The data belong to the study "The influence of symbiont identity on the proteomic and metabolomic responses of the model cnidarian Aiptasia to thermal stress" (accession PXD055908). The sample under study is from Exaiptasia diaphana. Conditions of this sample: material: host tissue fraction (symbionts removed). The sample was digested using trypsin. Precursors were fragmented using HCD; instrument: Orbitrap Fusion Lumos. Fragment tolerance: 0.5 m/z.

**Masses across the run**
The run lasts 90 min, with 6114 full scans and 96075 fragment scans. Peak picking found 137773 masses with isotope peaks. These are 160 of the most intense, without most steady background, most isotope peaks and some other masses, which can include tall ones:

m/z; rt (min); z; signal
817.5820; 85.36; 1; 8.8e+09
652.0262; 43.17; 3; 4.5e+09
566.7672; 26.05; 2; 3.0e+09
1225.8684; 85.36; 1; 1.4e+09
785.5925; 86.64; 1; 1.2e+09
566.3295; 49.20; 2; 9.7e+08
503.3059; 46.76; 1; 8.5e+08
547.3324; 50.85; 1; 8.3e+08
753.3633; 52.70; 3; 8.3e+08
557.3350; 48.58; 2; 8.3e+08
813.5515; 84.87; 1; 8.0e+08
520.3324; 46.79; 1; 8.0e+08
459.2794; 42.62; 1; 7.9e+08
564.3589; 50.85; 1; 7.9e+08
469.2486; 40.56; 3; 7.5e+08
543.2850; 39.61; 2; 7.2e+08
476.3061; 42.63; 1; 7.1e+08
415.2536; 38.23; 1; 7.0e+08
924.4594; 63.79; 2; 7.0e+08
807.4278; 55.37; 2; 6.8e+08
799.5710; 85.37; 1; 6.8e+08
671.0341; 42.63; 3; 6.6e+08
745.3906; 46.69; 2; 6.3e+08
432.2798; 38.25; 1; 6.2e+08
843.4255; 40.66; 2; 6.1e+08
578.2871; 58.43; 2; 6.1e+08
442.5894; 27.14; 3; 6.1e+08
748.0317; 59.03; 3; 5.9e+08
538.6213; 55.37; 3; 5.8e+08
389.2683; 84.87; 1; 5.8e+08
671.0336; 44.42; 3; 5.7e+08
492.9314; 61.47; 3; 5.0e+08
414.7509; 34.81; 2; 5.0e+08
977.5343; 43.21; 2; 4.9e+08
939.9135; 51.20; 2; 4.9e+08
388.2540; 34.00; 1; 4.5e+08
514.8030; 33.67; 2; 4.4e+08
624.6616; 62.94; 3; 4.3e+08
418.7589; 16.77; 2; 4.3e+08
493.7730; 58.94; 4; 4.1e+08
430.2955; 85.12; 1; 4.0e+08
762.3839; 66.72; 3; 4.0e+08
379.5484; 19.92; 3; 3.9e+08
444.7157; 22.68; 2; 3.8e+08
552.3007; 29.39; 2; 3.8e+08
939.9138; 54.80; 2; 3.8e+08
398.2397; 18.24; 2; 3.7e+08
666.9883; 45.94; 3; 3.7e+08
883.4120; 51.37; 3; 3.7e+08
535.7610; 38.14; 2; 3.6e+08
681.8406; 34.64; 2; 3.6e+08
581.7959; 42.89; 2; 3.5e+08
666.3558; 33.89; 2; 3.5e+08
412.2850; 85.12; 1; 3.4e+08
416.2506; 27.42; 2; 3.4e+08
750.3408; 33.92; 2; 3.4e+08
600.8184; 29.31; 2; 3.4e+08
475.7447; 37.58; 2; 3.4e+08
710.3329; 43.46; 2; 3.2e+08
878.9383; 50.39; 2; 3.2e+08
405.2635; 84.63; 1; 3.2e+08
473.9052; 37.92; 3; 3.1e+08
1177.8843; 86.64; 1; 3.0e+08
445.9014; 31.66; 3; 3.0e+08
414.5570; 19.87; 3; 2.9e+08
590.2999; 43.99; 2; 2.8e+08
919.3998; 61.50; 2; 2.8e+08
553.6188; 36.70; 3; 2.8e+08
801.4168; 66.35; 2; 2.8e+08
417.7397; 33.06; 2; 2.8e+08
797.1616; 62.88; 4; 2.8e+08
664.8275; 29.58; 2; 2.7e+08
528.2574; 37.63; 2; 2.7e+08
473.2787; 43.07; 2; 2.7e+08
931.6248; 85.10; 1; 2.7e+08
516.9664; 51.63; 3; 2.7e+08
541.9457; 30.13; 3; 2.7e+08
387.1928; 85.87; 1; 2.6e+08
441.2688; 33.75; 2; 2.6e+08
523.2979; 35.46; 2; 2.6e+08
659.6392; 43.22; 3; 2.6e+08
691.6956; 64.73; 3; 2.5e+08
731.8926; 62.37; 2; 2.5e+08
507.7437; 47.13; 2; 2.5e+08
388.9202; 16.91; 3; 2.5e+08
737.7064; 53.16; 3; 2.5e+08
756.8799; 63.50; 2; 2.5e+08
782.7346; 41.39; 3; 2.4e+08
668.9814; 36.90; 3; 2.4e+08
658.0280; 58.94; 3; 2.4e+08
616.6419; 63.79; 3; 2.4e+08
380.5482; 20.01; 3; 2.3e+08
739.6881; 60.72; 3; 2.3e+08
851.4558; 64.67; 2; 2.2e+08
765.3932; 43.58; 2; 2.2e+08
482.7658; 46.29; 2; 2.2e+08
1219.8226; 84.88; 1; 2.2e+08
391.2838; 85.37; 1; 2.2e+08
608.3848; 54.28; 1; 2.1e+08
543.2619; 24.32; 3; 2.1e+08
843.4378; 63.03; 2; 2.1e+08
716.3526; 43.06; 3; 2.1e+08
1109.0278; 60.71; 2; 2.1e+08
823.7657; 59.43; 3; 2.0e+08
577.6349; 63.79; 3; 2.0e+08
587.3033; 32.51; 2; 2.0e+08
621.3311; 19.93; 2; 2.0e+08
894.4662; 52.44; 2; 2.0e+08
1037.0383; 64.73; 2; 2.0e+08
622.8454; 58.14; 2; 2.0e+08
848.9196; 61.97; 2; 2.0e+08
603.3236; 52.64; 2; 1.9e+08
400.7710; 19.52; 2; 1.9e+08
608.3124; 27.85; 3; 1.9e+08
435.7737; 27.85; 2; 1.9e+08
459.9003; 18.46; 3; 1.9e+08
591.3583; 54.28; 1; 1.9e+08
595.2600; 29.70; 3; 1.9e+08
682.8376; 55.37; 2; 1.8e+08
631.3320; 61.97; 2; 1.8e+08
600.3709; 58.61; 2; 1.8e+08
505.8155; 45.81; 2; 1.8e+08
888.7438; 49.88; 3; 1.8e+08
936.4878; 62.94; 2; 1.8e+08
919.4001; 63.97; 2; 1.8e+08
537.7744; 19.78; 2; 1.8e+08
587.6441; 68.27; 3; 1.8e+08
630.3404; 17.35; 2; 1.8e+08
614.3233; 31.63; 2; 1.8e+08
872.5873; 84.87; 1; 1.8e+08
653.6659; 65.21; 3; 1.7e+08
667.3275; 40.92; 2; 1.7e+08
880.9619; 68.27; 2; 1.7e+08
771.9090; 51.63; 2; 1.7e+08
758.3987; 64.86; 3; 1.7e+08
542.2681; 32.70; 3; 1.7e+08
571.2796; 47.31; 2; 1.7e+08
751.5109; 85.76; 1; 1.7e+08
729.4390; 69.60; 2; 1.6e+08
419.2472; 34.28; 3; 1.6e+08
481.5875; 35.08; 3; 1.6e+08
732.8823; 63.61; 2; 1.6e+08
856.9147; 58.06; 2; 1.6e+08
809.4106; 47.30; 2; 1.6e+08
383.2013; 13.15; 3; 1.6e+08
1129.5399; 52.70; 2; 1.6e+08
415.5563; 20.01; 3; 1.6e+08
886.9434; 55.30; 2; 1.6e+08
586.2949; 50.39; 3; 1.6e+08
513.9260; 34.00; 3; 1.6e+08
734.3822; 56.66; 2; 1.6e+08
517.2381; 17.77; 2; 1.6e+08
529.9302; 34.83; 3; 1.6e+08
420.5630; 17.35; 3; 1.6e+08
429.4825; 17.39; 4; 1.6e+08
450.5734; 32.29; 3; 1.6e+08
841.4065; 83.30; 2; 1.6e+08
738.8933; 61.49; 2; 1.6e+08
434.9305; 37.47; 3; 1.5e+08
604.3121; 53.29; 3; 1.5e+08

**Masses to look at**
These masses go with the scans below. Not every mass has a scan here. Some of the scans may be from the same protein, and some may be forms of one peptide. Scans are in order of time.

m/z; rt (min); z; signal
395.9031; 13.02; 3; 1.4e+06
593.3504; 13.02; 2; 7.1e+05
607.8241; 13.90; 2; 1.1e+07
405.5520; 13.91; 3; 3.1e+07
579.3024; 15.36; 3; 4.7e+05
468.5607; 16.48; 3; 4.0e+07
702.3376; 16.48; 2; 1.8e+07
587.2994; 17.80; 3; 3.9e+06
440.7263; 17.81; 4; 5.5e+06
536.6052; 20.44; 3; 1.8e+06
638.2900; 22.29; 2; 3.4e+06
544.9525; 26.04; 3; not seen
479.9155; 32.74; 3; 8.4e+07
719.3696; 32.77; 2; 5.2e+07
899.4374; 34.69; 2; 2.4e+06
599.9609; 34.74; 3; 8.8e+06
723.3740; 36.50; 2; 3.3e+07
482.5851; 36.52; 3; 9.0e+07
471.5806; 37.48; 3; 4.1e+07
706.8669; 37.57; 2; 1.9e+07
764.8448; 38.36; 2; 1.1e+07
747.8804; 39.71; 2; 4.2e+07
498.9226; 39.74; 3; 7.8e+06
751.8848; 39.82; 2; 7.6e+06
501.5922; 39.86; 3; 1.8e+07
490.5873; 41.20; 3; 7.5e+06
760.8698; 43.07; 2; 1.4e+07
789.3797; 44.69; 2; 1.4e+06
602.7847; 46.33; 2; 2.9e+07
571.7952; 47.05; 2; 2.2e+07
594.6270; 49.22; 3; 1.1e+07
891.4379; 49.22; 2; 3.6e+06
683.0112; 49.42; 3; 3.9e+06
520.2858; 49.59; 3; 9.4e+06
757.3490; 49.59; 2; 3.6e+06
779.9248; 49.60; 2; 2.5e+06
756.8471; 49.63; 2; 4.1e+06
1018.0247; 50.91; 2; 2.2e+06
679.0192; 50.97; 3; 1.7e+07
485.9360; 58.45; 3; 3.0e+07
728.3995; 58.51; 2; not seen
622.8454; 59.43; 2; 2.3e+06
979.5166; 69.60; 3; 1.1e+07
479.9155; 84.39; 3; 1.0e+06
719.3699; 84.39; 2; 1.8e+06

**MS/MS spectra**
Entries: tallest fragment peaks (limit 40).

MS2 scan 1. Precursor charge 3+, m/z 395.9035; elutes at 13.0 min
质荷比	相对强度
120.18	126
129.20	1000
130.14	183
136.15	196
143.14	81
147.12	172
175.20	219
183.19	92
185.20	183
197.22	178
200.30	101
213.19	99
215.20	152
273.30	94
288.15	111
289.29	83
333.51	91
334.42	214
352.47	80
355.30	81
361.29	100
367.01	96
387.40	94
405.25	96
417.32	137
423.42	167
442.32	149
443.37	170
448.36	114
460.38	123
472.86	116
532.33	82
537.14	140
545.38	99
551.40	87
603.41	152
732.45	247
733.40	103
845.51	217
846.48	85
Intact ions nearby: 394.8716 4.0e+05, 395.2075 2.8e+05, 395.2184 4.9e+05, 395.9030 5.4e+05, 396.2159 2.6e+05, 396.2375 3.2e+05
Peaks accounted for: 175.20 y(1); 417.32 y(3); 532.33 y(4); 603.41 y(5); 732.45 y(6); 367.01 y(6)(2+); 845.51 y(7); 423.42 y(7)(2+); 472.86 y(8)(2+); 537.14 y(9)(2+); 352.47 y(9)-H2O(3+); 733.40 y(6) M+1; 846.48 y(7) M+1
Matches:
  IKVLEADKNR (99%)
Source protein: Uncharacterized protein (A0A913WWE5)

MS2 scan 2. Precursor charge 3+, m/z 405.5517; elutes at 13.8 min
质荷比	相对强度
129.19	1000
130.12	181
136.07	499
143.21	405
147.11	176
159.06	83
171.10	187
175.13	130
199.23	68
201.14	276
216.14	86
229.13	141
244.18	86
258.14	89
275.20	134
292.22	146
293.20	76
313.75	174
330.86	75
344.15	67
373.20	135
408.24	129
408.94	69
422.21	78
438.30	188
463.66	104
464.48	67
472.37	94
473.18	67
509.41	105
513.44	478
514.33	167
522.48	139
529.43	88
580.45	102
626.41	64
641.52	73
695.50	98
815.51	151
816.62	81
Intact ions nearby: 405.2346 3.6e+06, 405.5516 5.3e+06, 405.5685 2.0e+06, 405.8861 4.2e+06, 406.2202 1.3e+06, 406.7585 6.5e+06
Peaks accounted for: 147.11 y(1); 275.20 y(2); 438.30 y(3); 509.41 y(4); 580.45 y(5); 695.50 y(6); 292.22 b(2); 129.19 y(1)-H2O; 258.14 y(2)-NH3; 136.07 immonium Y
Matches:
  YKDLDAAYKK (99%)
Source protein: Uncharacterized protein (A0A913WWE5)

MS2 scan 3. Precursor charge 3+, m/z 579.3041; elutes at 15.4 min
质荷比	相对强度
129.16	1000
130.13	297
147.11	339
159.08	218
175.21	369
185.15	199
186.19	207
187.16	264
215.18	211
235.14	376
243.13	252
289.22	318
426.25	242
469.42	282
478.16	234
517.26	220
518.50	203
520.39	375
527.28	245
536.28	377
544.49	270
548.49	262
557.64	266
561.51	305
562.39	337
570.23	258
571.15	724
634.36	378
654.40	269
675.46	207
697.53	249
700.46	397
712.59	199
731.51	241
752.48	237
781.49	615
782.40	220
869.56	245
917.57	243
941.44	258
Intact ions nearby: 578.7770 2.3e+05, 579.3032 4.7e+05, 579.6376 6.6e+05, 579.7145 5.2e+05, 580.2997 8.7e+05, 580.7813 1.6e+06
Peaks accounted for: 147.11 y(1); 536.28 y(4); 752.48 y(6); 469.42 y(8)(2+); 561.51 y(10)(2+); 186.19 b(3)(2+); 129.16 y(1)-H2O; 243.13 y(2)-H2O
Matches:
  KELATANANATDFKNK (90%)
Source protein: Uncharacterized protein (A0A913WWE5)

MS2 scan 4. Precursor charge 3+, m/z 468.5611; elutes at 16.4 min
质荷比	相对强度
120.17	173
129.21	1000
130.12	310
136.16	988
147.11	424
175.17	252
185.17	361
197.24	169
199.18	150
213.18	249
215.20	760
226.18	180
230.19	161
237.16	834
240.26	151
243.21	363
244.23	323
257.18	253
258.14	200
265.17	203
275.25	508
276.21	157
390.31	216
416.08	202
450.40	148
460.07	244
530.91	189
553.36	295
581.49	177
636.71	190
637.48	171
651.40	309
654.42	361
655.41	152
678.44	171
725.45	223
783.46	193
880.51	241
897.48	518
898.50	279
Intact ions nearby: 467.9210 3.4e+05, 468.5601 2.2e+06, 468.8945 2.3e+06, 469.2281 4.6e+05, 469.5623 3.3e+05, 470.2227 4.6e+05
Peaks accounted for: 147.11 y(1); 275.25 y(2); 390.31 y(3); 553.36 y(4); 654.42 y(5); 783.46 y(6); 897.48 y(7); 530.91 y(8)(2+); 581.49 y(9)(2+); 243.21 b(2); 129.21 y(1)-H2O; 257.18 y(2)-H2O; 215.20 a(2); 136.16 immonium Y; 655.41 y(5) M+1; 898.50 y(7) M+1
Matches:
  LETYNETYDKK (99%)
Source protein: Uncharacterized protein (A0A913WWE5)

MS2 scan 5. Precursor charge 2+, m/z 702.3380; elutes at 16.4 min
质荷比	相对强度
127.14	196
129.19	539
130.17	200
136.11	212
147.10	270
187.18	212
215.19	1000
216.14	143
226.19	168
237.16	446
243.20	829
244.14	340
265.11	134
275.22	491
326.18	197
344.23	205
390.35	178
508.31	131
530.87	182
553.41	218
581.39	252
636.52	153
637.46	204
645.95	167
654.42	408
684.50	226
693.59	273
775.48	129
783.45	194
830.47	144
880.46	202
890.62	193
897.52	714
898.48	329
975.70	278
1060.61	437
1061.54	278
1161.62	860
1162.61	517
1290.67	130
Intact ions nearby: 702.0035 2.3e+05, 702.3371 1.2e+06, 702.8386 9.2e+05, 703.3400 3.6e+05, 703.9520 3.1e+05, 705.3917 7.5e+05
Same neutral mass as scan 4, in a different charge state and at about the same time. Shared peaks include scan 4's y(2), y(3), y(4), y(5), y(6), y(7), y(8)(2+) and y(9)(2+).
Peaks accounted for: 147.10 y(1); 275.22 y(2); 390.35 y(3); 553.41 y(4); 654.42 y(5); 783.45 y(6); 897.52 y(7); 1060.61 y(8); 530.87 y(8)(2+); 1161.62 y(9); 581.39 y(9)(2+); 1290.67 y(10); 645.95 y(10)(2+); 243.20 b(2); 344.23 b(3); 129.19 y(1)-H2O; 880.46 y(7)-NH3; 226.19 b(2)-NH3; 326.18 b(3)-H2O; 215.19 a(2); 693.59 precursor-H2O(2+); 136.11 immonium Y; 898.48 y(7) M+1; 1061.54 y(8) M+1; 1162.61 y(9) M+1
Matches:
  LETYNETYDKK (99%)
Source protein: Uncharacterized protein (A0A913WWE5)

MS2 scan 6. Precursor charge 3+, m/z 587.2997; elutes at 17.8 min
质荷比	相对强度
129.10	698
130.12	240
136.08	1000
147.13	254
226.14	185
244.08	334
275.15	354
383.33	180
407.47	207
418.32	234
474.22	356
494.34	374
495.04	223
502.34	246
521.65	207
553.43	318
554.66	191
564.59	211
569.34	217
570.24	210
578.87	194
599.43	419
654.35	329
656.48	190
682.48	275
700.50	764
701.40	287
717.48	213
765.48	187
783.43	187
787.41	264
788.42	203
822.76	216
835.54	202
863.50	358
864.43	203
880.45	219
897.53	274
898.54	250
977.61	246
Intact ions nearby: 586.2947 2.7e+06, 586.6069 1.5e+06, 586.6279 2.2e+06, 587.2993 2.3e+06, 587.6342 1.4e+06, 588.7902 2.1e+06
Compared with scan 4, this peptide measures about 356.22 Da heavier. The peaks in common include that scan's y(1), y(2), y(4), y(5), y(6) and y(7). Moved by the same mass: scan 4's b(2) to 599.43 (b(5) here).
Peaks accounted for: 147.13 y(1); 275.15 y(2); 553.43 y(4); 654.35 y(5); 783.43 y(6); 897.53 y(7); 599.43 b(5); 700.50 b(6); 863.50 b(7); 977.61 b(8); 129.10 y(1)-H2O; 765.48 y(6)-H2O; 880.45 y(7)-NH3; 682.48 b(6)-H2O; 136.08 immonium Y; 701.40 b(6) M+1; 864.43 b(7) M+1
Matches:
  VTRLETYNETYDKK (99%)
Source protein: Uncharacterized protein (A0A913WWE5)

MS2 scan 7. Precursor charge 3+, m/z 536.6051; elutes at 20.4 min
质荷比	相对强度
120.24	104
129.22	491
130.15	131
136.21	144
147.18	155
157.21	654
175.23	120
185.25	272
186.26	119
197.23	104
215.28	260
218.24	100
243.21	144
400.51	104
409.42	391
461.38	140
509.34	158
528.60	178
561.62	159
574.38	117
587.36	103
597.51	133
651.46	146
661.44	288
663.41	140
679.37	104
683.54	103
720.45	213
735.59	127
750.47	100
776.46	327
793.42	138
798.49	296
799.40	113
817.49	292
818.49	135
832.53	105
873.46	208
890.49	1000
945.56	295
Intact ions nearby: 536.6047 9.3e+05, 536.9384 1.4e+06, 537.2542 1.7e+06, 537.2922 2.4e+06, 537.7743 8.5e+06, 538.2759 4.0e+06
Peaks accounted for: 147.18 y(1); 651.46 y(5); 597.51 y(11)(2+); 683.54 y(13)(2+); 243.21 b(2); 129.22 y(1)-H2O; 215.28 a(2); 120.24 immonium F
Matches:
  ELATANANATDFKNK (90%)
Source protein: Uncharacterized protein (A0A913WWE5)

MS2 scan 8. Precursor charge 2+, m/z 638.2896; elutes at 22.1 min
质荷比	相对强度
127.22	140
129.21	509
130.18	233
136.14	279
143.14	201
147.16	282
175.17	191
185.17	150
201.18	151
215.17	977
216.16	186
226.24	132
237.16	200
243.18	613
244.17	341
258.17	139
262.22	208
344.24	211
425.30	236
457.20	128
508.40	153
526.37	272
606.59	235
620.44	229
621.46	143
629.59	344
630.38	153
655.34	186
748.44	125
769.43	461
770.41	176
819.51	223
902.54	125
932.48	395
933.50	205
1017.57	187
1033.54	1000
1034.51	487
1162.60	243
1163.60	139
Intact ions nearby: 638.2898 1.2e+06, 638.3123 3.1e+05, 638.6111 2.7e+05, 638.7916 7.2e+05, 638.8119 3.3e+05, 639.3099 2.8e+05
Against scan 5, this peptide measures about 128.10 Da lighter. The peaks in common include scan 5's b(2), b(3) and y(1). Shifted by that mass: scan 5's y(3) to 262.22 (y(2) here), y(4) to 425.30 (y(3) here), y(5) to 526.37 (y(4) here), y(6) to 655.34 (y(5) here), y(7) to 769.43 (y(6) here).
Peaks accounted for: 147.16 y(1); 262.22 y(2); 425.30 y(3); 526.37 y(4); 655.34 y(5); 769.43 y(6); 932.48 y(7); 1033.54 y(8); 1162.60 y(9); 243.18 b(2); 344.24 b(3); 129.21 y(1)-H2O; 215.17 a(2); 508.40 y(4)-H2O or y(8)-H2O(2+); 629.59 precursor-H2O(2+); 136.14 immonium Y; 770.41 y(6) M+1; 933.50 y(7) M+1; 1034.51 y(8) M+1; 1163.60 y(9) M+1
Matches:
  LETYNETYDK (99%)
Source protein: Uncharacterized protein (A0A913WWE5)

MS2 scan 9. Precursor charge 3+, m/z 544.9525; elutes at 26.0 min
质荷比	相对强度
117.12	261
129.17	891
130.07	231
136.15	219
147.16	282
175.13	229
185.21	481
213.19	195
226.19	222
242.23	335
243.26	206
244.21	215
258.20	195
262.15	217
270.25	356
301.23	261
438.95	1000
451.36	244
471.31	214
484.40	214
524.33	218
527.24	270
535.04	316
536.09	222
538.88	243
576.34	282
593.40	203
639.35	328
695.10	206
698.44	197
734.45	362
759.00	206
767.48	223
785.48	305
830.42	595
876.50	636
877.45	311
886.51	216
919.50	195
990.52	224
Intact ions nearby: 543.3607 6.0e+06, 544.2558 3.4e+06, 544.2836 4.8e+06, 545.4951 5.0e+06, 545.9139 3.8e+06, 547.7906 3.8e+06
Peaks accounted for: 147.16 y(1); 262.15 y(2); 576.34 y(4); 734.45 y(6); 919.50 y(8); 695.10 y(12)(2+); 759.00 y(13)(2+); 244.21 b(2); 471.31 b(4); 129.17 y(1)-H2O; 451.36 y(8)-H2O(2+); 226.19 b(2)-H2O; 484.40 b(9)-H2O(2+); 538.88 precursor-H2O(3+)
Matches:
  DKNILEGQSAWKDK with an M+1 precursor (99%)
Source protein: Uncharacterized protein (A0A913WWE5)

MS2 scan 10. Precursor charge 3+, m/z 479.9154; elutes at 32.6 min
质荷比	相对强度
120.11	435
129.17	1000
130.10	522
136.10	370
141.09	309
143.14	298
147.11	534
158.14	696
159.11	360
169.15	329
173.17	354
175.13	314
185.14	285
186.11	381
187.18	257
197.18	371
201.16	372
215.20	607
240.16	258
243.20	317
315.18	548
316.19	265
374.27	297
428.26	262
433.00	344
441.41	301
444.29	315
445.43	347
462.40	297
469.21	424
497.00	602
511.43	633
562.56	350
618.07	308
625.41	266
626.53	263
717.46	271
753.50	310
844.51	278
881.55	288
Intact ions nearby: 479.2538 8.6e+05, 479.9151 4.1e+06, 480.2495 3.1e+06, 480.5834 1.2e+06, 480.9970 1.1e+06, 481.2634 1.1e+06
Peaks accounted for: 147.11 y(1); 374.27 y(3); 511.43 y(4); 753.50 y(6); 881.55 y(7); 441.41 y(7)(2+); 562.56 y(9)(2+); 186.11 b(2); 315.18 b(3); 428.26 b(4); 129.17 y(1)-H2O; 169.15 b(2)-NH3; 158.14 a(2)
Matches:
  NAELEQEIHNLK (99%)
Source protein: Uncharacterized protein (A0A913WWE5)

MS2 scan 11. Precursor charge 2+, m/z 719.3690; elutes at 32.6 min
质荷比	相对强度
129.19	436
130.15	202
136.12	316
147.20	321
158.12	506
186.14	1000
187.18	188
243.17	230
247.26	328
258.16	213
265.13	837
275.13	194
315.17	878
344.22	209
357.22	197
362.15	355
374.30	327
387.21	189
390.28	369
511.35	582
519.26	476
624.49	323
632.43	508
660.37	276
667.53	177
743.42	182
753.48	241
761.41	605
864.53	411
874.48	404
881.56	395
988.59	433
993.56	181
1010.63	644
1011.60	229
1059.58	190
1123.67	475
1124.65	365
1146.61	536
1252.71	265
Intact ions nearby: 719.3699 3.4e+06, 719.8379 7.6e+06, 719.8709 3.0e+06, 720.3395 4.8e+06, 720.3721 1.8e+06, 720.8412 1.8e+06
The same neutral mass as scan 10, in a different charge state and at about the same time. Shared peaks include scan 10's b(2), b(3), y(1), y(3), y(4), y(6) and y(7).
Peaks accounted for: 147.20 y(1); 374.30 y(3); 511.35 y(4); 624.49 y(5); 753.48 y(6); 881.56 y(7); 1010.63 y(8); 1123.67 y(9); 1252.71 y(10); 186.14 b(2); 315.17 b(3); 129.19 y(1)-H2O; 243.17 y(2)-NH3; 357.22 y(3)-NH3; 993.56 y(8)-NH3; 158.12 a(2); 1011.60 y(8) M+1; 1124.65 y(9) M+1
Matches:
  NAELEQEIHNLK (99%)
Source protein: Uncharacterized protein (A0A913WWE5)

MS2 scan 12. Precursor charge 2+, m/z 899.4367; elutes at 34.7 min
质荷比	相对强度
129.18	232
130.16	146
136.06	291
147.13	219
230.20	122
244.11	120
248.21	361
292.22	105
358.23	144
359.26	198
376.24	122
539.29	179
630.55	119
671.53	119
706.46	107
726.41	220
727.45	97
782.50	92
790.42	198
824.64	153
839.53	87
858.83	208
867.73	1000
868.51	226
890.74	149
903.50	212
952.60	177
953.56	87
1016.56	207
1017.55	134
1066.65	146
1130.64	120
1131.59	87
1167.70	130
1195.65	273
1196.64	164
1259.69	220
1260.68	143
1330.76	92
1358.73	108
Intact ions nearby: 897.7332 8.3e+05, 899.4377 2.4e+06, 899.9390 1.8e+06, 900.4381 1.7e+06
Peaks accounted for: 147.13 y(1); 248.21 y(2); 376.24 y(3); 539.29 y(4); 782.50 y(6); 790.42 b(6); 903.50 b(7); 1016.56 b(8); 1130.64 b(9); 1259.69 b(10); 630.55 b(10)(2+); 129.18 y(1)-H2O; 230.20 y(2)-H2O; 358.23 y(3)-H2O; 359.26 y(3)-NH3; 890.74 precursor-H2O(2+); 136.06 immonium Y; 1017.55 b(8) M+1; 1131.59 b(9) M+1; 1260.68 b(10) M+1
Matches:
  LREM[+15.9949]EDLLNEYQTK (99%)
Source protein: Uncharacterized protein (A0A913WWE5)

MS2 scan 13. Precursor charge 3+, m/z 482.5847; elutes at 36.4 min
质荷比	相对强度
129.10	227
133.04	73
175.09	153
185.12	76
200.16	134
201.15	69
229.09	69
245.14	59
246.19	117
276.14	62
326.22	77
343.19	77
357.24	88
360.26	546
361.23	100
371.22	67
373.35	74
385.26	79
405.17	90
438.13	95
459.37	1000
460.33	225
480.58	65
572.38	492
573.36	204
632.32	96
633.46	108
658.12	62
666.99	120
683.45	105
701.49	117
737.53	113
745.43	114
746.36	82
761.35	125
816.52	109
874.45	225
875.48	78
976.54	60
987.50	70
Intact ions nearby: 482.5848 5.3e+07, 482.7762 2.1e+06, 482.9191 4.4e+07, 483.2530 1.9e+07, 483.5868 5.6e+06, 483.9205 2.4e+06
Peaks accounted for: 175.09 y(1); 246.19 y(2); 360.26 y(3); 459.37 y(4); 572.38 y(5); 701.49 y(6); 816.52 y(7); 976.54 y(8); 666.99 y(11)(2+); 357.24 b(3); 745.43 b(6); 373.35 b(6)(2+); 874.45 b(7); 438.13 b(7)(2+); 987.50 b(8); 229.09 y(2)-NH3; 343.19 y(3)-NH3; 683.45 y(6)-H2O; 361.23 y(3) M+1; 460.33 y(4) M+1; 573.36 y(5) M+1; 875.48 b(7) M+1
Matches:
  IKDLC[+57.0215]DELVNAR (99%)
Source protein: Uncharacterized protein (A0A913WWE5)

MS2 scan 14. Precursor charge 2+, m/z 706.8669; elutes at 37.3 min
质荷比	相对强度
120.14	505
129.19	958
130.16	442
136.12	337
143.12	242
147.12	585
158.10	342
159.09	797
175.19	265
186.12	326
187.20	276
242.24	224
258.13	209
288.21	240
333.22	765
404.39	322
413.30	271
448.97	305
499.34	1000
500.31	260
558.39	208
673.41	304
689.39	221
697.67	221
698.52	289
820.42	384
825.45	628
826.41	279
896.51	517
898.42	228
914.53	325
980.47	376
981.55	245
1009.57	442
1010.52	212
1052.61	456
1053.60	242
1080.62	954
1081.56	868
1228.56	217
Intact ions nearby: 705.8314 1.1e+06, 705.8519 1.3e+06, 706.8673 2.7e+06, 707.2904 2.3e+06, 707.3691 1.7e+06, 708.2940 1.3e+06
Peaks accounted for: 147.12 y(1); 333.22 y(2); 404.39 y(3); 914.53 y(8); 499.34 b(4); 825.45 b(7); 413.30 b(7)(2+); 896.51 b(8); 1009.57 b(9); 1080.62 b(10); 129.19 y(1)-H2O; 448.97 b(8)(2+) or y(8)-H2O(2+); 159.09 immonium W; 826.41 b(7) M+1; 1010.52 b(9) M+1
Matches:
  NRIDPNDALAWK (99%)
Source protein: Uncharacterized protein (A0A913WWE5)

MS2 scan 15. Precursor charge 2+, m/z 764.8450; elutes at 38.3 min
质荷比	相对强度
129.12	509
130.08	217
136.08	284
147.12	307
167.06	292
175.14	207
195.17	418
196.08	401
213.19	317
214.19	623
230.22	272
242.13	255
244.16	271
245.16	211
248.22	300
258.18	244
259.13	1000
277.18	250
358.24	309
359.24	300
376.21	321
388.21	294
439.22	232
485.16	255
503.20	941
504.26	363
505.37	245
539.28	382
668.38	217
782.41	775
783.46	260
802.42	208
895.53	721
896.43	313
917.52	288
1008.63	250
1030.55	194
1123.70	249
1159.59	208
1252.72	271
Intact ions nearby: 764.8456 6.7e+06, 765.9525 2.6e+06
Compared with scan 12, the neutral mass is about 269.18 Da lighter. Shared peaks include scan 12's y(1), y(2), y(3), y(4) and y(6).
Peaks accounted for: 147.12 y(1); 248.22 y(2); 376.21 y(3); 539.28 y(4); 668.38 y(5); 782.41 y(6); 895.53 y(7); 1008.63 y(8); 1123.70 y(9); 1252.72 y(10); 277.18 b(2); 129.12 y(1)-H2O; 230.22 y(2)-H2O; 358.24 y(3)-H2O; 439.22 y(7)-H2O(2+); 259.13 b(2)-H2O; 388.21 b(3)-H2O; 503.20 b(4)-H2O; 136.08 immonium Y; 504.26 b(4)-H2O M+1; 783.46 y(6) M+1; 896.43 y(7) M+1
Matches:
  EM[+15.9949]EDLLNEYQTK (99%)
Source protein: Uncharacterized protein (A0A913WWE5)

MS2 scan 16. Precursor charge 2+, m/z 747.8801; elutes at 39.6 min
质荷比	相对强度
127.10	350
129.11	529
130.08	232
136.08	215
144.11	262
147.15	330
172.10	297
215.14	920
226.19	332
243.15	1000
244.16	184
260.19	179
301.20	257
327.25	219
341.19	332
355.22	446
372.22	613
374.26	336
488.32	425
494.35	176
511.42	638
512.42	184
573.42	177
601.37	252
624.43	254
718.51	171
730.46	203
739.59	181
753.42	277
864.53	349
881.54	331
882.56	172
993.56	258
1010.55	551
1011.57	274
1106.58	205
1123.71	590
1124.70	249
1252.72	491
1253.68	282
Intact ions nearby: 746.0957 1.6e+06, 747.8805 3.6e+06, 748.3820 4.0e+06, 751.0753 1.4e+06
Relative to scan 10, the neutral mass is about 57.02 Da heavier. Recurring here: scan 10's y(1), y(3), y(4), y(6) and y(7). Moved by the same mass: scan 10's b(2) to 243.15, b(3) to 372.22.
Peaks accounted for: 147.15 y(1); 260.19 y(2); 374.26 y(3); 511.42 y(4); 624.43 y(5); 753.42 y(6); 881.54 y(7); 1010.55 y(8); 1123.71 y(9); 1252.72 y(10); 172.10 b(1); 243.15 b(2); 372.22 b(3); 129.11 y(1)-H2O; 494.35 y(4)-NH3; 864.53 y(7)-NH3; 993.56 y(8)-NH3; 1106.58 y(9)-NH3; 226.19 b(2)-NH3; 355.22 b(3)-NH3; 144.11 a(1); 215.14 a(2); 512.42 y(4) M+1; 882.56 y(7) M+1; 1011.57 y(8) M+1; 1124.70 y(9) M+1; 1253.68 y(10) M+1
Matches:
  [+57.0215]-NAELEQEIHNLK (85%)
Source protein: Uncharacterized protein (A0A913WWE5)

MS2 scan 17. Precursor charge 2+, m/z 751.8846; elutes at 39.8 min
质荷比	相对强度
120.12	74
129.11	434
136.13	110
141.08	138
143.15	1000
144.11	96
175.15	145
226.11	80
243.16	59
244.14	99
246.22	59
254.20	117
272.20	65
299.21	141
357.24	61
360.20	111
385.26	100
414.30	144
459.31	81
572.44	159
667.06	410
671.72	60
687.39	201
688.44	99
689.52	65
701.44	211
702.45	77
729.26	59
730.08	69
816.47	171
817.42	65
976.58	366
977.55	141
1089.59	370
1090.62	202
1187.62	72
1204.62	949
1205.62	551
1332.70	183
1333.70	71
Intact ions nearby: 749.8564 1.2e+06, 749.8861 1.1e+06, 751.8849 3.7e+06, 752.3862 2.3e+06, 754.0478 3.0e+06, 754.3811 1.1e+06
Relative to scan 13, this peptide measures about 57.02 Da heavier. Shared peaks include that scan's y(2), y(3), y(4), y(5), y(6), y(7), y(8) and y(11)(2+). Moved by the same mass: scan 13's b(3) to 414.30.
Peaks accounted for: 175.15 y(1); 246.22 y(2); 360.20 y(3); 459.31 y(4); 572.44 y(5); 701.44 y(6); 816.47 y(7); 976.58 y(8); 1089.59 y(9); 1204.62 y(10); 1332.70 y(11); 667.06 y(11)(2+); 299.21 b(2); 414.30 b(3); 687.39 b(5); 1187.62 y(10)-NH3; 143.15 a(1); 688.44 b(5) M+1; 702.45 y(6) M+1; 817.42 y(7) M+1; 977.55 y(8) M+1; 1090.62 y(9) M+1; 1205.62 y(10) M+1; 1333.70 y(11) M+1
Matches:
  [+57.0215]-IKDLC[+57.0215]DELVNAR (85%)
Source protein: Uncharacterized protein (A0A913WWE5)

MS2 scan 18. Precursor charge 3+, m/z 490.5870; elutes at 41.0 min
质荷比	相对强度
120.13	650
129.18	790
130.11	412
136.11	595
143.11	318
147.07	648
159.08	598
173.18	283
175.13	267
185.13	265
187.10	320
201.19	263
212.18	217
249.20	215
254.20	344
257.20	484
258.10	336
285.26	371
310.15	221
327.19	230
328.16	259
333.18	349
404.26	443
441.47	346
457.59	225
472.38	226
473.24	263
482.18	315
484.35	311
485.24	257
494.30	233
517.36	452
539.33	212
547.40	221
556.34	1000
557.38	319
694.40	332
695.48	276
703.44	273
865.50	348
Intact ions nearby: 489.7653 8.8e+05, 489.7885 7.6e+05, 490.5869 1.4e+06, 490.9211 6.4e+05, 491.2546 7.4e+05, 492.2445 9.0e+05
Peaks accounted for: 147.07 y(1); 333.18 y(2); 404.26 y(3); 517.36 y(4); 703.44 y(6); 457.59 y(8)(2+); 328.16 b(2); 556.34 b(4); 327.19 b(5)(2+); 129.18 y(1)-H2O; 310.15 b(2)-H2O; 539.33 b(4)-NH3; 159.08 immonium W; 557.38 b(4) M+1
Matches:
  [+57.0215]-NRIDPNDALAWK (50%)
  NRID[+57.0215]PNDALAWK (20%)
The site of the modification is ambiguous.
Source protein: Uncharacterized protein (A0A913WWE5), if the peptide is right

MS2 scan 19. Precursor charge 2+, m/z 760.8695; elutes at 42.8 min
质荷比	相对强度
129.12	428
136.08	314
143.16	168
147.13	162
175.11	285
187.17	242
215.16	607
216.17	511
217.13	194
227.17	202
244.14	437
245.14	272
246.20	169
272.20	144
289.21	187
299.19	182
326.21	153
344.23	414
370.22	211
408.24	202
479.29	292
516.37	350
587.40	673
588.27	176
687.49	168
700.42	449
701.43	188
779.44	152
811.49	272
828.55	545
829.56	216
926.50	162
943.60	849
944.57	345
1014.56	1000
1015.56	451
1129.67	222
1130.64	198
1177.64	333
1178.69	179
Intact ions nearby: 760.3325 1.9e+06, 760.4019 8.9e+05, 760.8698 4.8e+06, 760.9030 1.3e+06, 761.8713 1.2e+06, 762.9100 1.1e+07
Peaks accounted for: 175.11 y(1); 289.21 y(2); 516.37 y(4); 587.40 y(5); 700.42 y(6); 828.55 y(7); 943.60 y(8); 1014.56 y(9); 1177.64 y(10); 215.16 b(2); 344.23 b(3); 272.20 y(2)-NH3; 811.49 y(7)-NH3; 926.50 y(8)-NH3; 326.21 b(3)-H2O; 187.17 a(2); 479.29 a(4); 136.08 immonium Y; 588.27 y(5) M+1; 701.43 y(6) M+1; 829.56 y(7) M+1; 944.57 y(8) M+1; 1015.56 y(9) M+1; 1178.69 y(10) M+1
Matches:
  VDEYADQIANLNR (99%)
Source protein: Uncharacterized protein (A0A913WWE5)

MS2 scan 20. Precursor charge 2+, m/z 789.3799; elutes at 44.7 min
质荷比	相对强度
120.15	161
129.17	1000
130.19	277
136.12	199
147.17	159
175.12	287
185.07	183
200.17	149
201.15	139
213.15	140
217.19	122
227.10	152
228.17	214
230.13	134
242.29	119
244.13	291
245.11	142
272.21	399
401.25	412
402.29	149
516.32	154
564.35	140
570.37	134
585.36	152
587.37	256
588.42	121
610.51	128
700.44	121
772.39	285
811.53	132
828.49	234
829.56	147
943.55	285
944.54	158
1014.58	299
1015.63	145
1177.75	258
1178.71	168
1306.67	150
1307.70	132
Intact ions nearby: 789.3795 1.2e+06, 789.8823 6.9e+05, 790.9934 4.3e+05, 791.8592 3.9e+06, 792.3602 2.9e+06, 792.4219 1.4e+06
Against scan 19, the neutral mass is about 57.02 Da heavier. The peaks in common include scan 19's y(1), y(4), y(5), y(6), y(7), y(8), y(9) and y(10). Shifted by that mass: scan 19's b(2) to 272.21, b(3) to 401.25.
Peaks accounted for: 175.12 y(1); 402.29 y(3); 516.32 y(4); 587.37 y(5); 700.44 y(6); 828.49 y(7); 943.55 y(8); 1014.58 y(9); 1177.75 y(10); 1306.67 y(11); 272.21 b(2); 401.25 b(3); 564.35 b(4); 570.37 y(5)-NH3; 811.53 y(7)-NH3; 129.17 a(1); 244.13 a(2); 136.12 immonium Y; 588.42 y(5) M+1; 829.56 y(7) M+1; 944.54 y(8) M+1; 1015.63 y(9) M+1; 1178.71 y(10) M+1; 1307.70 y(11) M+1
Matches:
  [+57.0215]-VDEYADQIANLNR (70%)
Source protein: Uncharacterized protein (A0A913WWE5), if the peptide is right

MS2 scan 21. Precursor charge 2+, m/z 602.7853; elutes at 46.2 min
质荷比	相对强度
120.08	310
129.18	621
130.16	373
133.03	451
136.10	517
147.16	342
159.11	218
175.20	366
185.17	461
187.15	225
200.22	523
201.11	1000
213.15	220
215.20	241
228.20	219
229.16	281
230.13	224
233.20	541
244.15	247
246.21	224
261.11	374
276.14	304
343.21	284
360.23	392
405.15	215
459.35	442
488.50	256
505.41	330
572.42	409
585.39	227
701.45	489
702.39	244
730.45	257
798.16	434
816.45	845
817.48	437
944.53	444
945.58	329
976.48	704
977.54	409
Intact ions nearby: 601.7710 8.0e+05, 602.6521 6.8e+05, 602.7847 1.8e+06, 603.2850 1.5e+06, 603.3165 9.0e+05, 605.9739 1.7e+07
Compared with scan 13, this peptide measures about 241.18 Da lighter. Shared peaks include scan 13's y(1), y(2), y(3), y(4), y(5), y(6), y(7) and y(8).
Peaks accounted for: 175.20 y(1); 246.21 y(2); 360.23 y(3); 459.35 y(4); 572.42 y(5); 701.45 y(6); 816.45 y(7); 976.48 y(8); 229.16 b(2); 228.20 y(2)-H2O; 343.21 y(3)-NH3; 201.11 a(2); 702.39 y(6) M+1; 817.48 y(7) M+1; 977.54 y(8) M+1
Matches:
  DLC[+57.0215]DELVNAR (99%)
Source protein: Uncharacterized protein (A0A913WWE5)

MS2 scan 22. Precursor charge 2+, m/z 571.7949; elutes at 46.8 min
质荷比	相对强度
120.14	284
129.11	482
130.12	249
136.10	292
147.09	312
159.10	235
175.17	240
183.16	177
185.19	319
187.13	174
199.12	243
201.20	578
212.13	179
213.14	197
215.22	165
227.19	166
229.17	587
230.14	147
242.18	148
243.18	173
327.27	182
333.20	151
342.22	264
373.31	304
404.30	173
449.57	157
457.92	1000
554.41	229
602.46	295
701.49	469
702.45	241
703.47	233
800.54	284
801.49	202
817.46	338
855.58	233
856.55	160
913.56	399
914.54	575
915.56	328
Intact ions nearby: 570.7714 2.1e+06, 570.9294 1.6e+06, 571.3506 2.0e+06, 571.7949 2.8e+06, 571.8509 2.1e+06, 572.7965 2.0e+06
Relative to scan 14, this peptide measures about 270.14 Da lighter. The peaks in common include scan 14's y(1), y(2), y(3) and y(8). Shifted by that mass: scan 14's b(4) to 229.17 (b(2) here).
Peaks accounted for: 147.09 y(1); 333.20 y(2); 404.30 y(3); 703.47 y(6); 817.46 y(7); 914.54 y(8); 457.92 y(8)(2+); 229.17 b(2); 129.11 y(1)-H2O; 201.20 a(2); 159.10 immonium W; 915.56 y(8) M+1
Matches:
  IDPNDALAWK (99%)
Source protein: Uncharacterized protein (A0A913WWE5)

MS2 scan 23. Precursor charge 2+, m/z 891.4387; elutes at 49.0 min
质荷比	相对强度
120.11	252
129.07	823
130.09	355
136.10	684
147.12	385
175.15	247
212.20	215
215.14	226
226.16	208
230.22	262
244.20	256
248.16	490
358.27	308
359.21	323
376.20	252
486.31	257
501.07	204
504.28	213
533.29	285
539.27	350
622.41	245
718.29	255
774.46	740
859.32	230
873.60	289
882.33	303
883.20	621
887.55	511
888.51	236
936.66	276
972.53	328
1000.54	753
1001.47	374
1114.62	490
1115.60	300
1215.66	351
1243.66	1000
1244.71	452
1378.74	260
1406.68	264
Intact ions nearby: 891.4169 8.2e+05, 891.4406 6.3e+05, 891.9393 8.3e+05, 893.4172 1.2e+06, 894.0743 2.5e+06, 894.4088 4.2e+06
Compared with scan 12, this peptide measures about 16.00 Da lighter. Recurring here: scan 12's y(1), y(2), y(3) and y(4). Moved by the same mass: scan 12's b(6) to 774.46, b(7) to 887.55, b(8) to 1000.54, b(9) to 1114.62, b(10) to 1243.66.
Peaks accounted for: 147.12 y(1); 248.16 y(2); 376.20 y(3); 539.27 y(4); 774.46 b(6); 887.55 b(7); 1000.54 b(8); 501.07 b(8)(2+); 1114.62 b(9); 1243.66 b(10); 622.41 b(10)(2+); 1406.68 b(11); 129.07 y(1)-H2O; 230.22 y(2)-H2O; 358.27 y(3)-H2O; 359.21 y(3)-NH3; 1378.74 a(11); 882.33 precursor-H2O(2+); 136.10 immonium Y; 888.51 b(7) M+1; 1001.47 b(8) M+1; 1115.60 b(9) M+1; 1244.71 b(10) M+1
Matches:
  LREMEDLLNEYQTK (99%)
Source protein: Uncharacterized protein (A0A913WWE5)

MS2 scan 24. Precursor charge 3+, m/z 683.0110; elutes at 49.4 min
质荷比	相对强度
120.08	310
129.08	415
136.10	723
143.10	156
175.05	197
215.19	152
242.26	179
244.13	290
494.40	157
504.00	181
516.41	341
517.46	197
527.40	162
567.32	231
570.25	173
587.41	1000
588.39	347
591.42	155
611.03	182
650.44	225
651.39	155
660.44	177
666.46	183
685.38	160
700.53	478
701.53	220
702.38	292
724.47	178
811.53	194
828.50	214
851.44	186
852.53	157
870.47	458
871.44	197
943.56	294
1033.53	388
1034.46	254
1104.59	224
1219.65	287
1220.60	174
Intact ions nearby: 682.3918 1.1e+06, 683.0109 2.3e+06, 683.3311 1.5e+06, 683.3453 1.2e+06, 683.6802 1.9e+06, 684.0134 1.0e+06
Compared with scan 19, the neutral mass is about 526.29 Da heavier. The peaks in common include scan 19's y(1), y(4), y(5), y(6), y(7) and y(8). Shifted by that mass: scan 19's b(3) to 870.47 (b(7) here).
Peaks accounted for: 175.05 y(1); 516.41 y(4); 587.41 y(5); 700.53 y(6); 828.50 y(7); 943.56 y(8); 242.26 b(2); 527.40 b(4); 870.47 b(7); 1033.53 b(8); 1104.59 b(9); 1219.65 b(10); 811.53 y(7)-NH3; 702.38 y(12)-H2O(2+); 724.47 b(6)-NH3; 136.10 immonium Y; 588.39 y(5) M+1; 701.53 y(6) M+1; 871.44 b(7) M+1; 1034.46 b(8) M+1; 1220.60 b(10) M+1
Matches:
  LQERVDEYADQIANLNR (99%)
Source protein: Uncharacterized protein (A0A913WWE5)

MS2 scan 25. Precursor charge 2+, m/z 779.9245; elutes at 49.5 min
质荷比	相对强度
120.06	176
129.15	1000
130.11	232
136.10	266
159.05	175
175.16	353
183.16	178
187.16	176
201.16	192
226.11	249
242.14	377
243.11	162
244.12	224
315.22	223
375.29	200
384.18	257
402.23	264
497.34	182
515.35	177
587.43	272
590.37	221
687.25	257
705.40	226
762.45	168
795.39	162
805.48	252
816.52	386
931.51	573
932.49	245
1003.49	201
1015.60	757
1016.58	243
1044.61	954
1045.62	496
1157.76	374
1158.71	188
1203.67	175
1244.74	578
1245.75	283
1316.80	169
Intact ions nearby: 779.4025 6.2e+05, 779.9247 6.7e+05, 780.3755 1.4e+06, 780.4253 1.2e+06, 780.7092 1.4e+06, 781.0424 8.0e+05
Peaks accounted for: 175.16 y(1); 375.29 y(3); 587.43 y(5); 816.52 y(7); 931.51 y(8); 1044.61 y(9); 1157.76 y(10); 1244.74 y(11); 687.25 y(12)(2+); 187.16 b(2); 315.22 b(3); 402.23 b(4); 515.35 b(5); 384.18 b(4)-H2O; 497.34 b(5)-H2O; 159.05 a(2); 932.49 y(8) M+1; 1045.62 y(9) M+1; 1158.71 y(10) M+1; 1245.75 y(11) M+1
Matches:
  ADKSILDNDLVSLR (99%)
Source protein: Uncharacterized protein (A0A913WWE5)

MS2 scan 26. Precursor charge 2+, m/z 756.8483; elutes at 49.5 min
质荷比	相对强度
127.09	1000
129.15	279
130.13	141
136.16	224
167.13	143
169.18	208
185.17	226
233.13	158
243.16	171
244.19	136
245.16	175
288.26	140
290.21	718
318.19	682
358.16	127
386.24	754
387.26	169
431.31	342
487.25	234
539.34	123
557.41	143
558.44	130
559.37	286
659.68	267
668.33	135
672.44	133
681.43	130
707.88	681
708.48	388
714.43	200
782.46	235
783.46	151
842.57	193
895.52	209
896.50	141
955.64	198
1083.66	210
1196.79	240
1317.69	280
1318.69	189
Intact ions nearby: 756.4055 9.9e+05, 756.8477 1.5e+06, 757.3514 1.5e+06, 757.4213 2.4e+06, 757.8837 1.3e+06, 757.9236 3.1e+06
Relative to scan 15, this peptide measures about 15.99 Da lighter. Recurring here: that scan's y(4), y(5), y(6) and y(7).
Peaks accounted for: 539.34 y(4); 668.33 y(5); 782.46 y(6); 895.52 y(7); 129.15 y(1)-H2O; 358.16 y(3)-H2O; 243.16 b(2)-H2O; 487.25 b(4)-H2O; 233.13 a(2); 136.16 immonium Y; 783.46 y(6) M+1; 896.50 y(7) M+1
Matches:
  EMEDLLNEYQTK (90%)
Source protein: Uncharacterized protein (A0A913WWE5)

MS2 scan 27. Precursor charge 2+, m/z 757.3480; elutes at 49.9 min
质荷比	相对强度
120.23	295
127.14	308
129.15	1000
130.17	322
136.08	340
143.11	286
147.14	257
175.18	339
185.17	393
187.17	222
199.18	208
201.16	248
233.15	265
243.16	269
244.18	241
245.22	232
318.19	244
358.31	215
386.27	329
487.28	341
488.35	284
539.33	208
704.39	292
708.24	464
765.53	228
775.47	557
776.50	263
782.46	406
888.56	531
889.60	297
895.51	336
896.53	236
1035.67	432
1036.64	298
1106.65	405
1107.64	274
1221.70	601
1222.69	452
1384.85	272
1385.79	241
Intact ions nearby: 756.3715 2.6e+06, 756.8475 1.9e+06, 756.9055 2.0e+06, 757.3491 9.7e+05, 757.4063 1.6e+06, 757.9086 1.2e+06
Peaks accounted for: 147.14 y(1); 539.33 y(4); 782.46 y(6); 895.51 y(7); 129.15 y(1)-H2O; 358.31 y(3)-H2O; 243.16 b(2)-H2O; 487.28 b(4)-H2O; 233.15 a(2); 136.08 immonium Y; 896.53 y(7) M+1
Matches:
  EMEDLLNEYQTK with an M+1 precursor (90%)
Source protein: Uncharacterized protein (A0A913WWE5)

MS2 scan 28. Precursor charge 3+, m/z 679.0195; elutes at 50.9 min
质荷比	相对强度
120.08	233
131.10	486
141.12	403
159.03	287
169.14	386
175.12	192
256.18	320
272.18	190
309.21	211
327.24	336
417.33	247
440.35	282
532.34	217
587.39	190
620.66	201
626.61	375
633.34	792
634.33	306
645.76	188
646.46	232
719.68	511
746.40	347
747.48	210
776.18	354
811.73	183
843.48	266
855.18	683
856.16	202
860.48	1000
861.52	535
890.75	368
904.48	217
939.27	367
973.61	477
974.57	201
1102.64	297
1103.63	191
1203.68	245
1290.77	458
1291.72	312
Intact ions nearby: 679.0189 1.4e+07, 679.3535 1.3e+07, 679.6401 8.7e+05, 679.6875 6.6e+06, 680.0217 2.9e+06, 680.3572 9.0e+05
Peaks accounted for: 175.12 y(1); 417.33 y(3); 532.34 y(4); 633.34 y(5); 746.40 y(6); 860.48 y(7); 973.61 y(8); 1102.64 y(9); 1203.68 y(10); 1290.77 y(11); 719.68 y(12)(2+); 776.18 y(13)(2+); 811.73 y(14)(2+); 855.18 y(15)(2+); 890.75 y(16)(2+); 939.27 y(17)(2+); 626.61 y(17)(3+); 159.03 b(2); 256.18 b(3); 327.24 b(4); 843.48 y(7)-NH3; 141.12 b(2)-H2O; 309.21 b(4)-H2O; 131.10 a(2); 620.66 y(17)-H2O(3+) or y(17)-NH3(3+); 645.76 y(11)(2+) or b(13)(2+); 120.08 immonium F; 634.33 y(5) M+1; 747.48 y(6) M+1; 861.52 y(7) M+1; 1103.63 y(9) M+1; 1291.72 y(11) M+1
Matches:
  SAPASALFSTEINITDNKR (99%)
Source protein: Uncharacterized protein (A0A913WWE5)

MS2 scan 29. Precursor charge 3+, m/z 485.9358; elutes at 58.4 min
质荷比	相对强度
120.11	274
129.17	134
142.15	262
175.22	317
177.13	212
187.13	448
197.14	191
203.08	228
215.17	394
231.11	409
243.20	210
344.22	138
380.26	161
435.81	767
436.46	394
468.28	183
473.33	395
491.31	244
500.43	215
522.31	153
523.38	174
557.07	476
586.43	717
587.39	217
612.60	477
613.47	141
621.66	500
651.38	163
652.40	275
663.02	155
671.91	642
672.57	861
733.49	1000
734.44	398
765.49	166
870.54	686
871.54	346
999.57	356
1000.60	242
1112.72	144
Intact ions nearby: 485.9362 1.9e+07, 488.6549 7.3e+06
Peaks accounted for: 175.22 y(1); 473.33 y(4); 586.43 y(5); 733.49 y(6); 870.54 y(7); 999.57 y(8); 500.43 y(8)(2+); 1112.72 y(9); 557.07 y(9)(2+); 621.66 y(10)(2+); 671.91 y(11)(2+); 215.17 b(2); 344.22 b(3); 491.31 y(8)-H2O(2+); 663.02 y(11)-H2O(2+); 197.14 b(2)-H2O; 187.13 a(2); 435.81 y(7)(2+) or b(7)(2+); 120.11 immonium F; 587.39 y(5) M+1; 734.44 y(6) M+1; 871.54 y(7) M+1; 1000.60 y(8) M+1
Matches:
  ITELEHFLNLAR (99%)
Source protein: Uncharacterized protein (A0A913WWE5)

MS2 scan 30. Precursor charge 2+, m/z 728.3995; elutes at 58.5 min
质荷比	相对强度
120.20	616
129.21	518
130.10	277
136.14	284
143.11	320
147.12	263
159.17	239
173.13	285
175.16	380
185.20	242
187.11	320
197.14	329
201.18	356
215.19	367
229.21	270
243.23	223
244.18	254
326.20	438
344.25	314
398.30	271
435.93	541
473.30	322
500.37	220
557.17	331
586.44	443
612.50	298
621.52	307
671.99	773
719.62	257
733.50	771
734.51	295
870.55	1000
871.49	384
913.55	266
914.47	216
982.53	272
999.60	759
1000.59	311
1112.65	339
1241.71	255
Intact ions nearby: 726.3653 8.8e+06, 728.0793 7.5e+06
The same neutral mass as scan 29, at another charge and at about the same time. Shared peaks include scan 29's y(6), y(7), y(8), y(8)(2+), y(9), y(9)(2+), y(10)(2+) and y(11)(2+).
Peaks accounted for: 175.16 y(1); 473.30 y(4); 586.44 y(5); 733.50 y(6); 870.55 y(7); 999.60 y(8); 500.37 y(8)(2+); 1112.65 y(9); 557.17 y(9)(2+); 1241.71 y(10); 621.52 y(10)(2+); 671.99 y(11)(2+); 215.19 b(2); 344.25 b(3); 229.21 y(2)-NH3; 982.53 y(8)-NH3; 612.50 y(10)-H2O(2+); 197.14 b(2)-H2O; 326.20 b(3)-H2O; 187.11 a(2); 435.93 y(7)(2+) or b(7)(2+); 719.62 precursor-H2O(2+); 120.20 immonium F; 734.51 y(6) M+1; 871.49 y(7) M+1; 1000.59 y(8) M+1
Matches:
  ITELEHFLNLAR (99%)
Source protein: Uncharacterized protein (A0A913WWE5)

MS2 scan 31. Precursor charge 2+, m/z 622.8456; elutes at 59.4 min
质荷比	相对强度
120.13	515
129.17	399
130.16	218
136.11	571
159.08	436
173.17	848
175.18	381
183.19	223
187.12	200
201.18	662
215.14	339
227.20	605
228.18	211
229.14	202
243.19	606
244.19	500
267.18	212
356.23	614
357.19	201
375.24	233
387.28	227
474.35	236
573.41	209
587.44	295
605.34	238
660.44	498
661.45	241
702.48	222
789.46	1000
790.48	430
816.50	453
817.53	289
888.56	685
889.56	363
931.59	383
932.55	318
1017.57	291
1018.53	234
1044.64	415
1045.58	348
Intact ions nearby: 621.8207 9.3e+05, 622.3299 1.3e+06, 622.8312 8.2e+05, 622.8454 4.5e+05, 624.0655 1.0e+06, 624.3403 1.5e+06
Relative to scan 25, this peptide measures about 314.16 Da lighter. The peaks in common include scan 25's y(1), y(3), y(5), y(7), y(8) and y(9). Moved by the same mass: that scan's b(5) to 201.18 (b(2) here).
Peaks accounted for: 175.18 y(1); 375.24 y(3); 474.35 y(4); 587.44 y(5); 702.48 y(6); 816.50 y(7); 931.59 y(8); 1044.64 y(9); 201.18 b(2); 183.19 b(2)-H2O; 173.17 a(2); 817.53 y(7) M+1; 1045.58 y(9) M+1
Matches:
  SILDNDLVSLR (99%)
Source protein: Uncharacterized protein (A0A913WWE5)

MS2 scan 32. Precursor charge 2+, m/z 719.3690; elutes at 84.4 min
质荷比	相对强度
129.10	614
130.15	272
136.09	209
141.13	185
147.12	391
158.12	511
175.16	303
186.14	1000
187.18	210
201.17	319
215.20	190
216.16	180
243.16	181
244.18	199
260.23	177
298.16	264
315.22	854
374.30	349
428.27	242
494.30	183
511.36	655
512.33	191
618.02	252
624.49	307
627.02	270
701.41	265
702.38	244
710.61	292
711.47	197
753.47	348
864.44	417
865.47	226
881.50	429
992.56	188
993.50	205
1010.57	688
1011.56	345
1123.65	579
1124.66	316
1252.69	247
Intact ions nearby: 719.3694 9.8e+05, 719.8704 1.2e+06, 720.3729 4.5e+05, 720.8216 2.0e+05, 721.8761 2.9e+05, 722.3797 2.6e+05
The same precursor as scan 11, but 52 min later. Recurring here: that scan's y(3), y(4), y(5), y(6), y(7), y(8), y(9) and y(10).
Peaks accounted for: 147.12 y(1); 260.23 y(2); 374.30 y(3); 511.36 y(4); 624.49 y(5); 753.47 y(6); 881.50 y(7); 1010.57 y(8); 1123.65 y(9); 1252.69 y(10); 627.02 y(10)(2+); 186.14 b(2); 315.22 b(3); 428.27 b(4); 129.10 y(1)-H2O; 243.16 y(2)-NH3; 494.30 y(4)-NH3; 992.56 y(8)-H2O; 993.50 y(8)-NH3; 618.02 y(10)-H2O(2+); 298.16 b(3)-NH3; 158.12 a(2); 710.61 precursor-H2O(2+); 512.33 y(4) M+1; 1011.56 y(8) M+1; 1124.66 y(9) M+1
Matches:
  NAELEQEIHNLK (99%)
Source protein: Uncharacterized protein (A0A913WWE5)

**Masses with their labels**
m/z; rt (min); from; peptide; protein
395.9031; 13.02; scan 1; IKVLEADKNR; Uncharacterized protein (A0A913WWE5)
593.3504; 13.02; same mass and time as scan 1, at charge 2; IKVLEADKNR; Uncharacterized protein (A0A913WWE5)
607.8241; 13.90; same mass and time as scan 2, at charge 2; YKDLDAAYKK; Uncharacterized protein (A0A913WWE5)
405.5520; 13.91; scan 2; YKDLDAAYKK; Uncharacterized protein (A0A913WWE5)
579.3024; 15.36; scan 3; KELATANANATDFKNK; Uncharacterized protein (A0A913WWE5)
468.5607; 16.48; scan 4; LETYNETYDKK; Uncharacterized protein (A0A913WWE5)
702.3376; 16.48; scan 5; LETYNETYDKK; Uncharacterized protein (A0A913WWE5)
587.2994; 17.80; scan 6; VTRLETYNETYDKK; Uncharacterized protein (A0A913WWE5)
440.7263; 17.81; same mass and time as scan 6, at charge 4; VTRLETYNETYDKK; Uncharacterized protein (A0A913WWE5)
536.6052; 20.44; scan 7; ELATANANATDFKNK; Uncharacterized protein (A0A913WWE5)
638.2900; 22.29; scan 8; LETYNETYDK; Uncharacterized protein (A0A913WWE5)
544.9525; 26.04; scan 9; DKNILEGQSAWKDK with an M+1 precursor; Uncharacterized protein (A0A913WWE5)
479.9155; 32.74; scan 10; NAELEQEIHNLK; Uncharacterized protein (A0A913WWE5)
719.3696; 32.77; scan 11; NAELEQEIHNLK; Uncharacterized protein (A0A913WWE5)
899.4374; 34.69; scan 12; LREM[+15.9949]EDLLNEYQTK; Uncharacterized protein (A0A913WWE5)
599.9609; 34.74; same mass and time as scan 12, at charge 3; LREM[+15.9949]EDLLNEYQTK; Uncharacterized protein (A0A913WWE5)
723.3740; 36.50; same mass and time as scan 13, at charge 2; IKDLC[+57.0215]DELVNAR; Uncharacterized protein (A0A913WWE5)
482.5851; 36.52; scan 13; IKDLC[+57.0215]DELVNAR; Uncharacterized protein (A0A913WWE5)
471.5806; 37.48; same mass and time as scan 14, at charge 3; NRIDPNDALAWK; Uncharacterized protein (A0A913WWE5)
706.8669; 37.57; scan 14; NRIDPNDALAWK; Uncharacterized protein (A0A913WWE5)
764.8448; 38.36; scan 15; EM[+15.9949]EDLLNEYQTK; Uncharacterized protein (A0A913WWE5)
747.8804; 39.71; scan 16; [+57.0215]-NAELEQEIHNLK; Uncharacterized protein (A0A913WWE5)
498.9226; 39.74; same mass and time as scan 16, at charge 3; [+57.0215]-NAELEQEIHNLK; Uncharacterized protein (A0A913WWE5)
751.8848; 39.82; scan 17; [+57.0215]-IKDLC[+57.0215]DELVNAR; Uncharacterized protein (A0A913WWE5)
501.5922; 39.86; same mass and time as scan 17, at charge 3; [+57.0215]-IKDLC[+57.0215]DELVNAR; Uncharacterized protein (A0A913WWE5)
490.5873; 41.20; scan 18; [+57.0215]-NRIDPNDALAWK (only a guess); Uncharacterized protein (A0A913WWE5), if the peptide is right
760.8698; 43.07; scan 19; VDEYADQIANLNR; Uncharacterized protein (A0A913WWE5)
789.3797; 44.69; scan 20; [+57.0215]-VDEYADQIANLNR (uncertain); Uncharacterized protein (A0A913WWE5), if the peptide is right
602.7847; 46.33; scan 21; DLC[+57.0215]DELVNAR; Uncharacterized protein (A0A913WWE5)
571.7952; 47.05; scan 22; IDPNDALAWK; Uncharacterized protein (A0A913WWE5)
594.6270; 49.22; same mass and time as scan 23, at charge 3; LREMEDLLNEYQTK; Uncharacterized protein (A0A913WWE5)
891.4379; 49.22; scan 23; LREMEDLLNEYQTK; Uncharacterized protein (A0A913WWE5)
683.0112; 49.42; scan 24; LQERVDEYADQIANLNR; Uncharacterized protein (A0A913WWE5)
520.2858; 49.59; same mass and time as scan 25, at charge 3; ADKSILDNDLVSLR; Uncharacterized protein (A0A913WWE5)
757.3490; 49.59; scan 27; EMEDLLNEYQTK with an M+1 precursor; Uncharacterized protein (A0A913WWE5)
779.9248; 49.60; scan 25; ADKSILDNDLVSLR; Uncharacterized protein (A0A913WWE5)
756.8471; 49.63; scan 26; EMEDLLNEYQTK; Uncharacterized protein (A0A913WWE5)
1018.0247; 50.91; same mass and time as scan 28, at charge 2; SAPASALFSTEINITDNKR; Uncharacterized protein (A0A913WWE5)
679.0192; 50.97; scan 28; SAPASALFSTEINITDNKR; Uncharacterized protein (A0A913WWE5)
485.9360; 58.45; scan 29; ITELEHFLNLAR; Uncharacterized protein (A0A913WWE5)
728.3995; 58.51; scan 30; ITELEHFLNLAR; Uncharacterized protein (A0A913WWE5)
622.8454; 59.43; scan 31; SILDNDLVSLR; Uncharacterized protein (A0A913WWE5)
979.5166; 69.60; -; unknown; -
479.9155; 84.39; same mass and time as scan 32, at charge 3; NAELEQEIHNLK; Uncharacterized protein (A0A913WWE5)
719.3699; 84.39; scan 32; NAELEQEIHNLK; Uncharacterized protein (A0A913WWE5)

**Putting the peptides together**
- Scans 1, 2, 3, 4, 5, 6, 7, 8, 9, 10, 11, 12, 13, 14, 15, 16, 17, 19, 21, 22, 23, 24, 25, 26, 27, 28, 29, 30, 31 and 32: 21 peptides of Uncharacterized protein (A0A913WWE5). These scans cover residues 1888-1904, 1913-1924, 1932-1947, 1976-1985, 2029-2057, 2060-2073, 2089-2102, 2104-2129, 2132-2143 and 2146-2171 of its 2825 residues. Scans 18 and 20 may belong here too.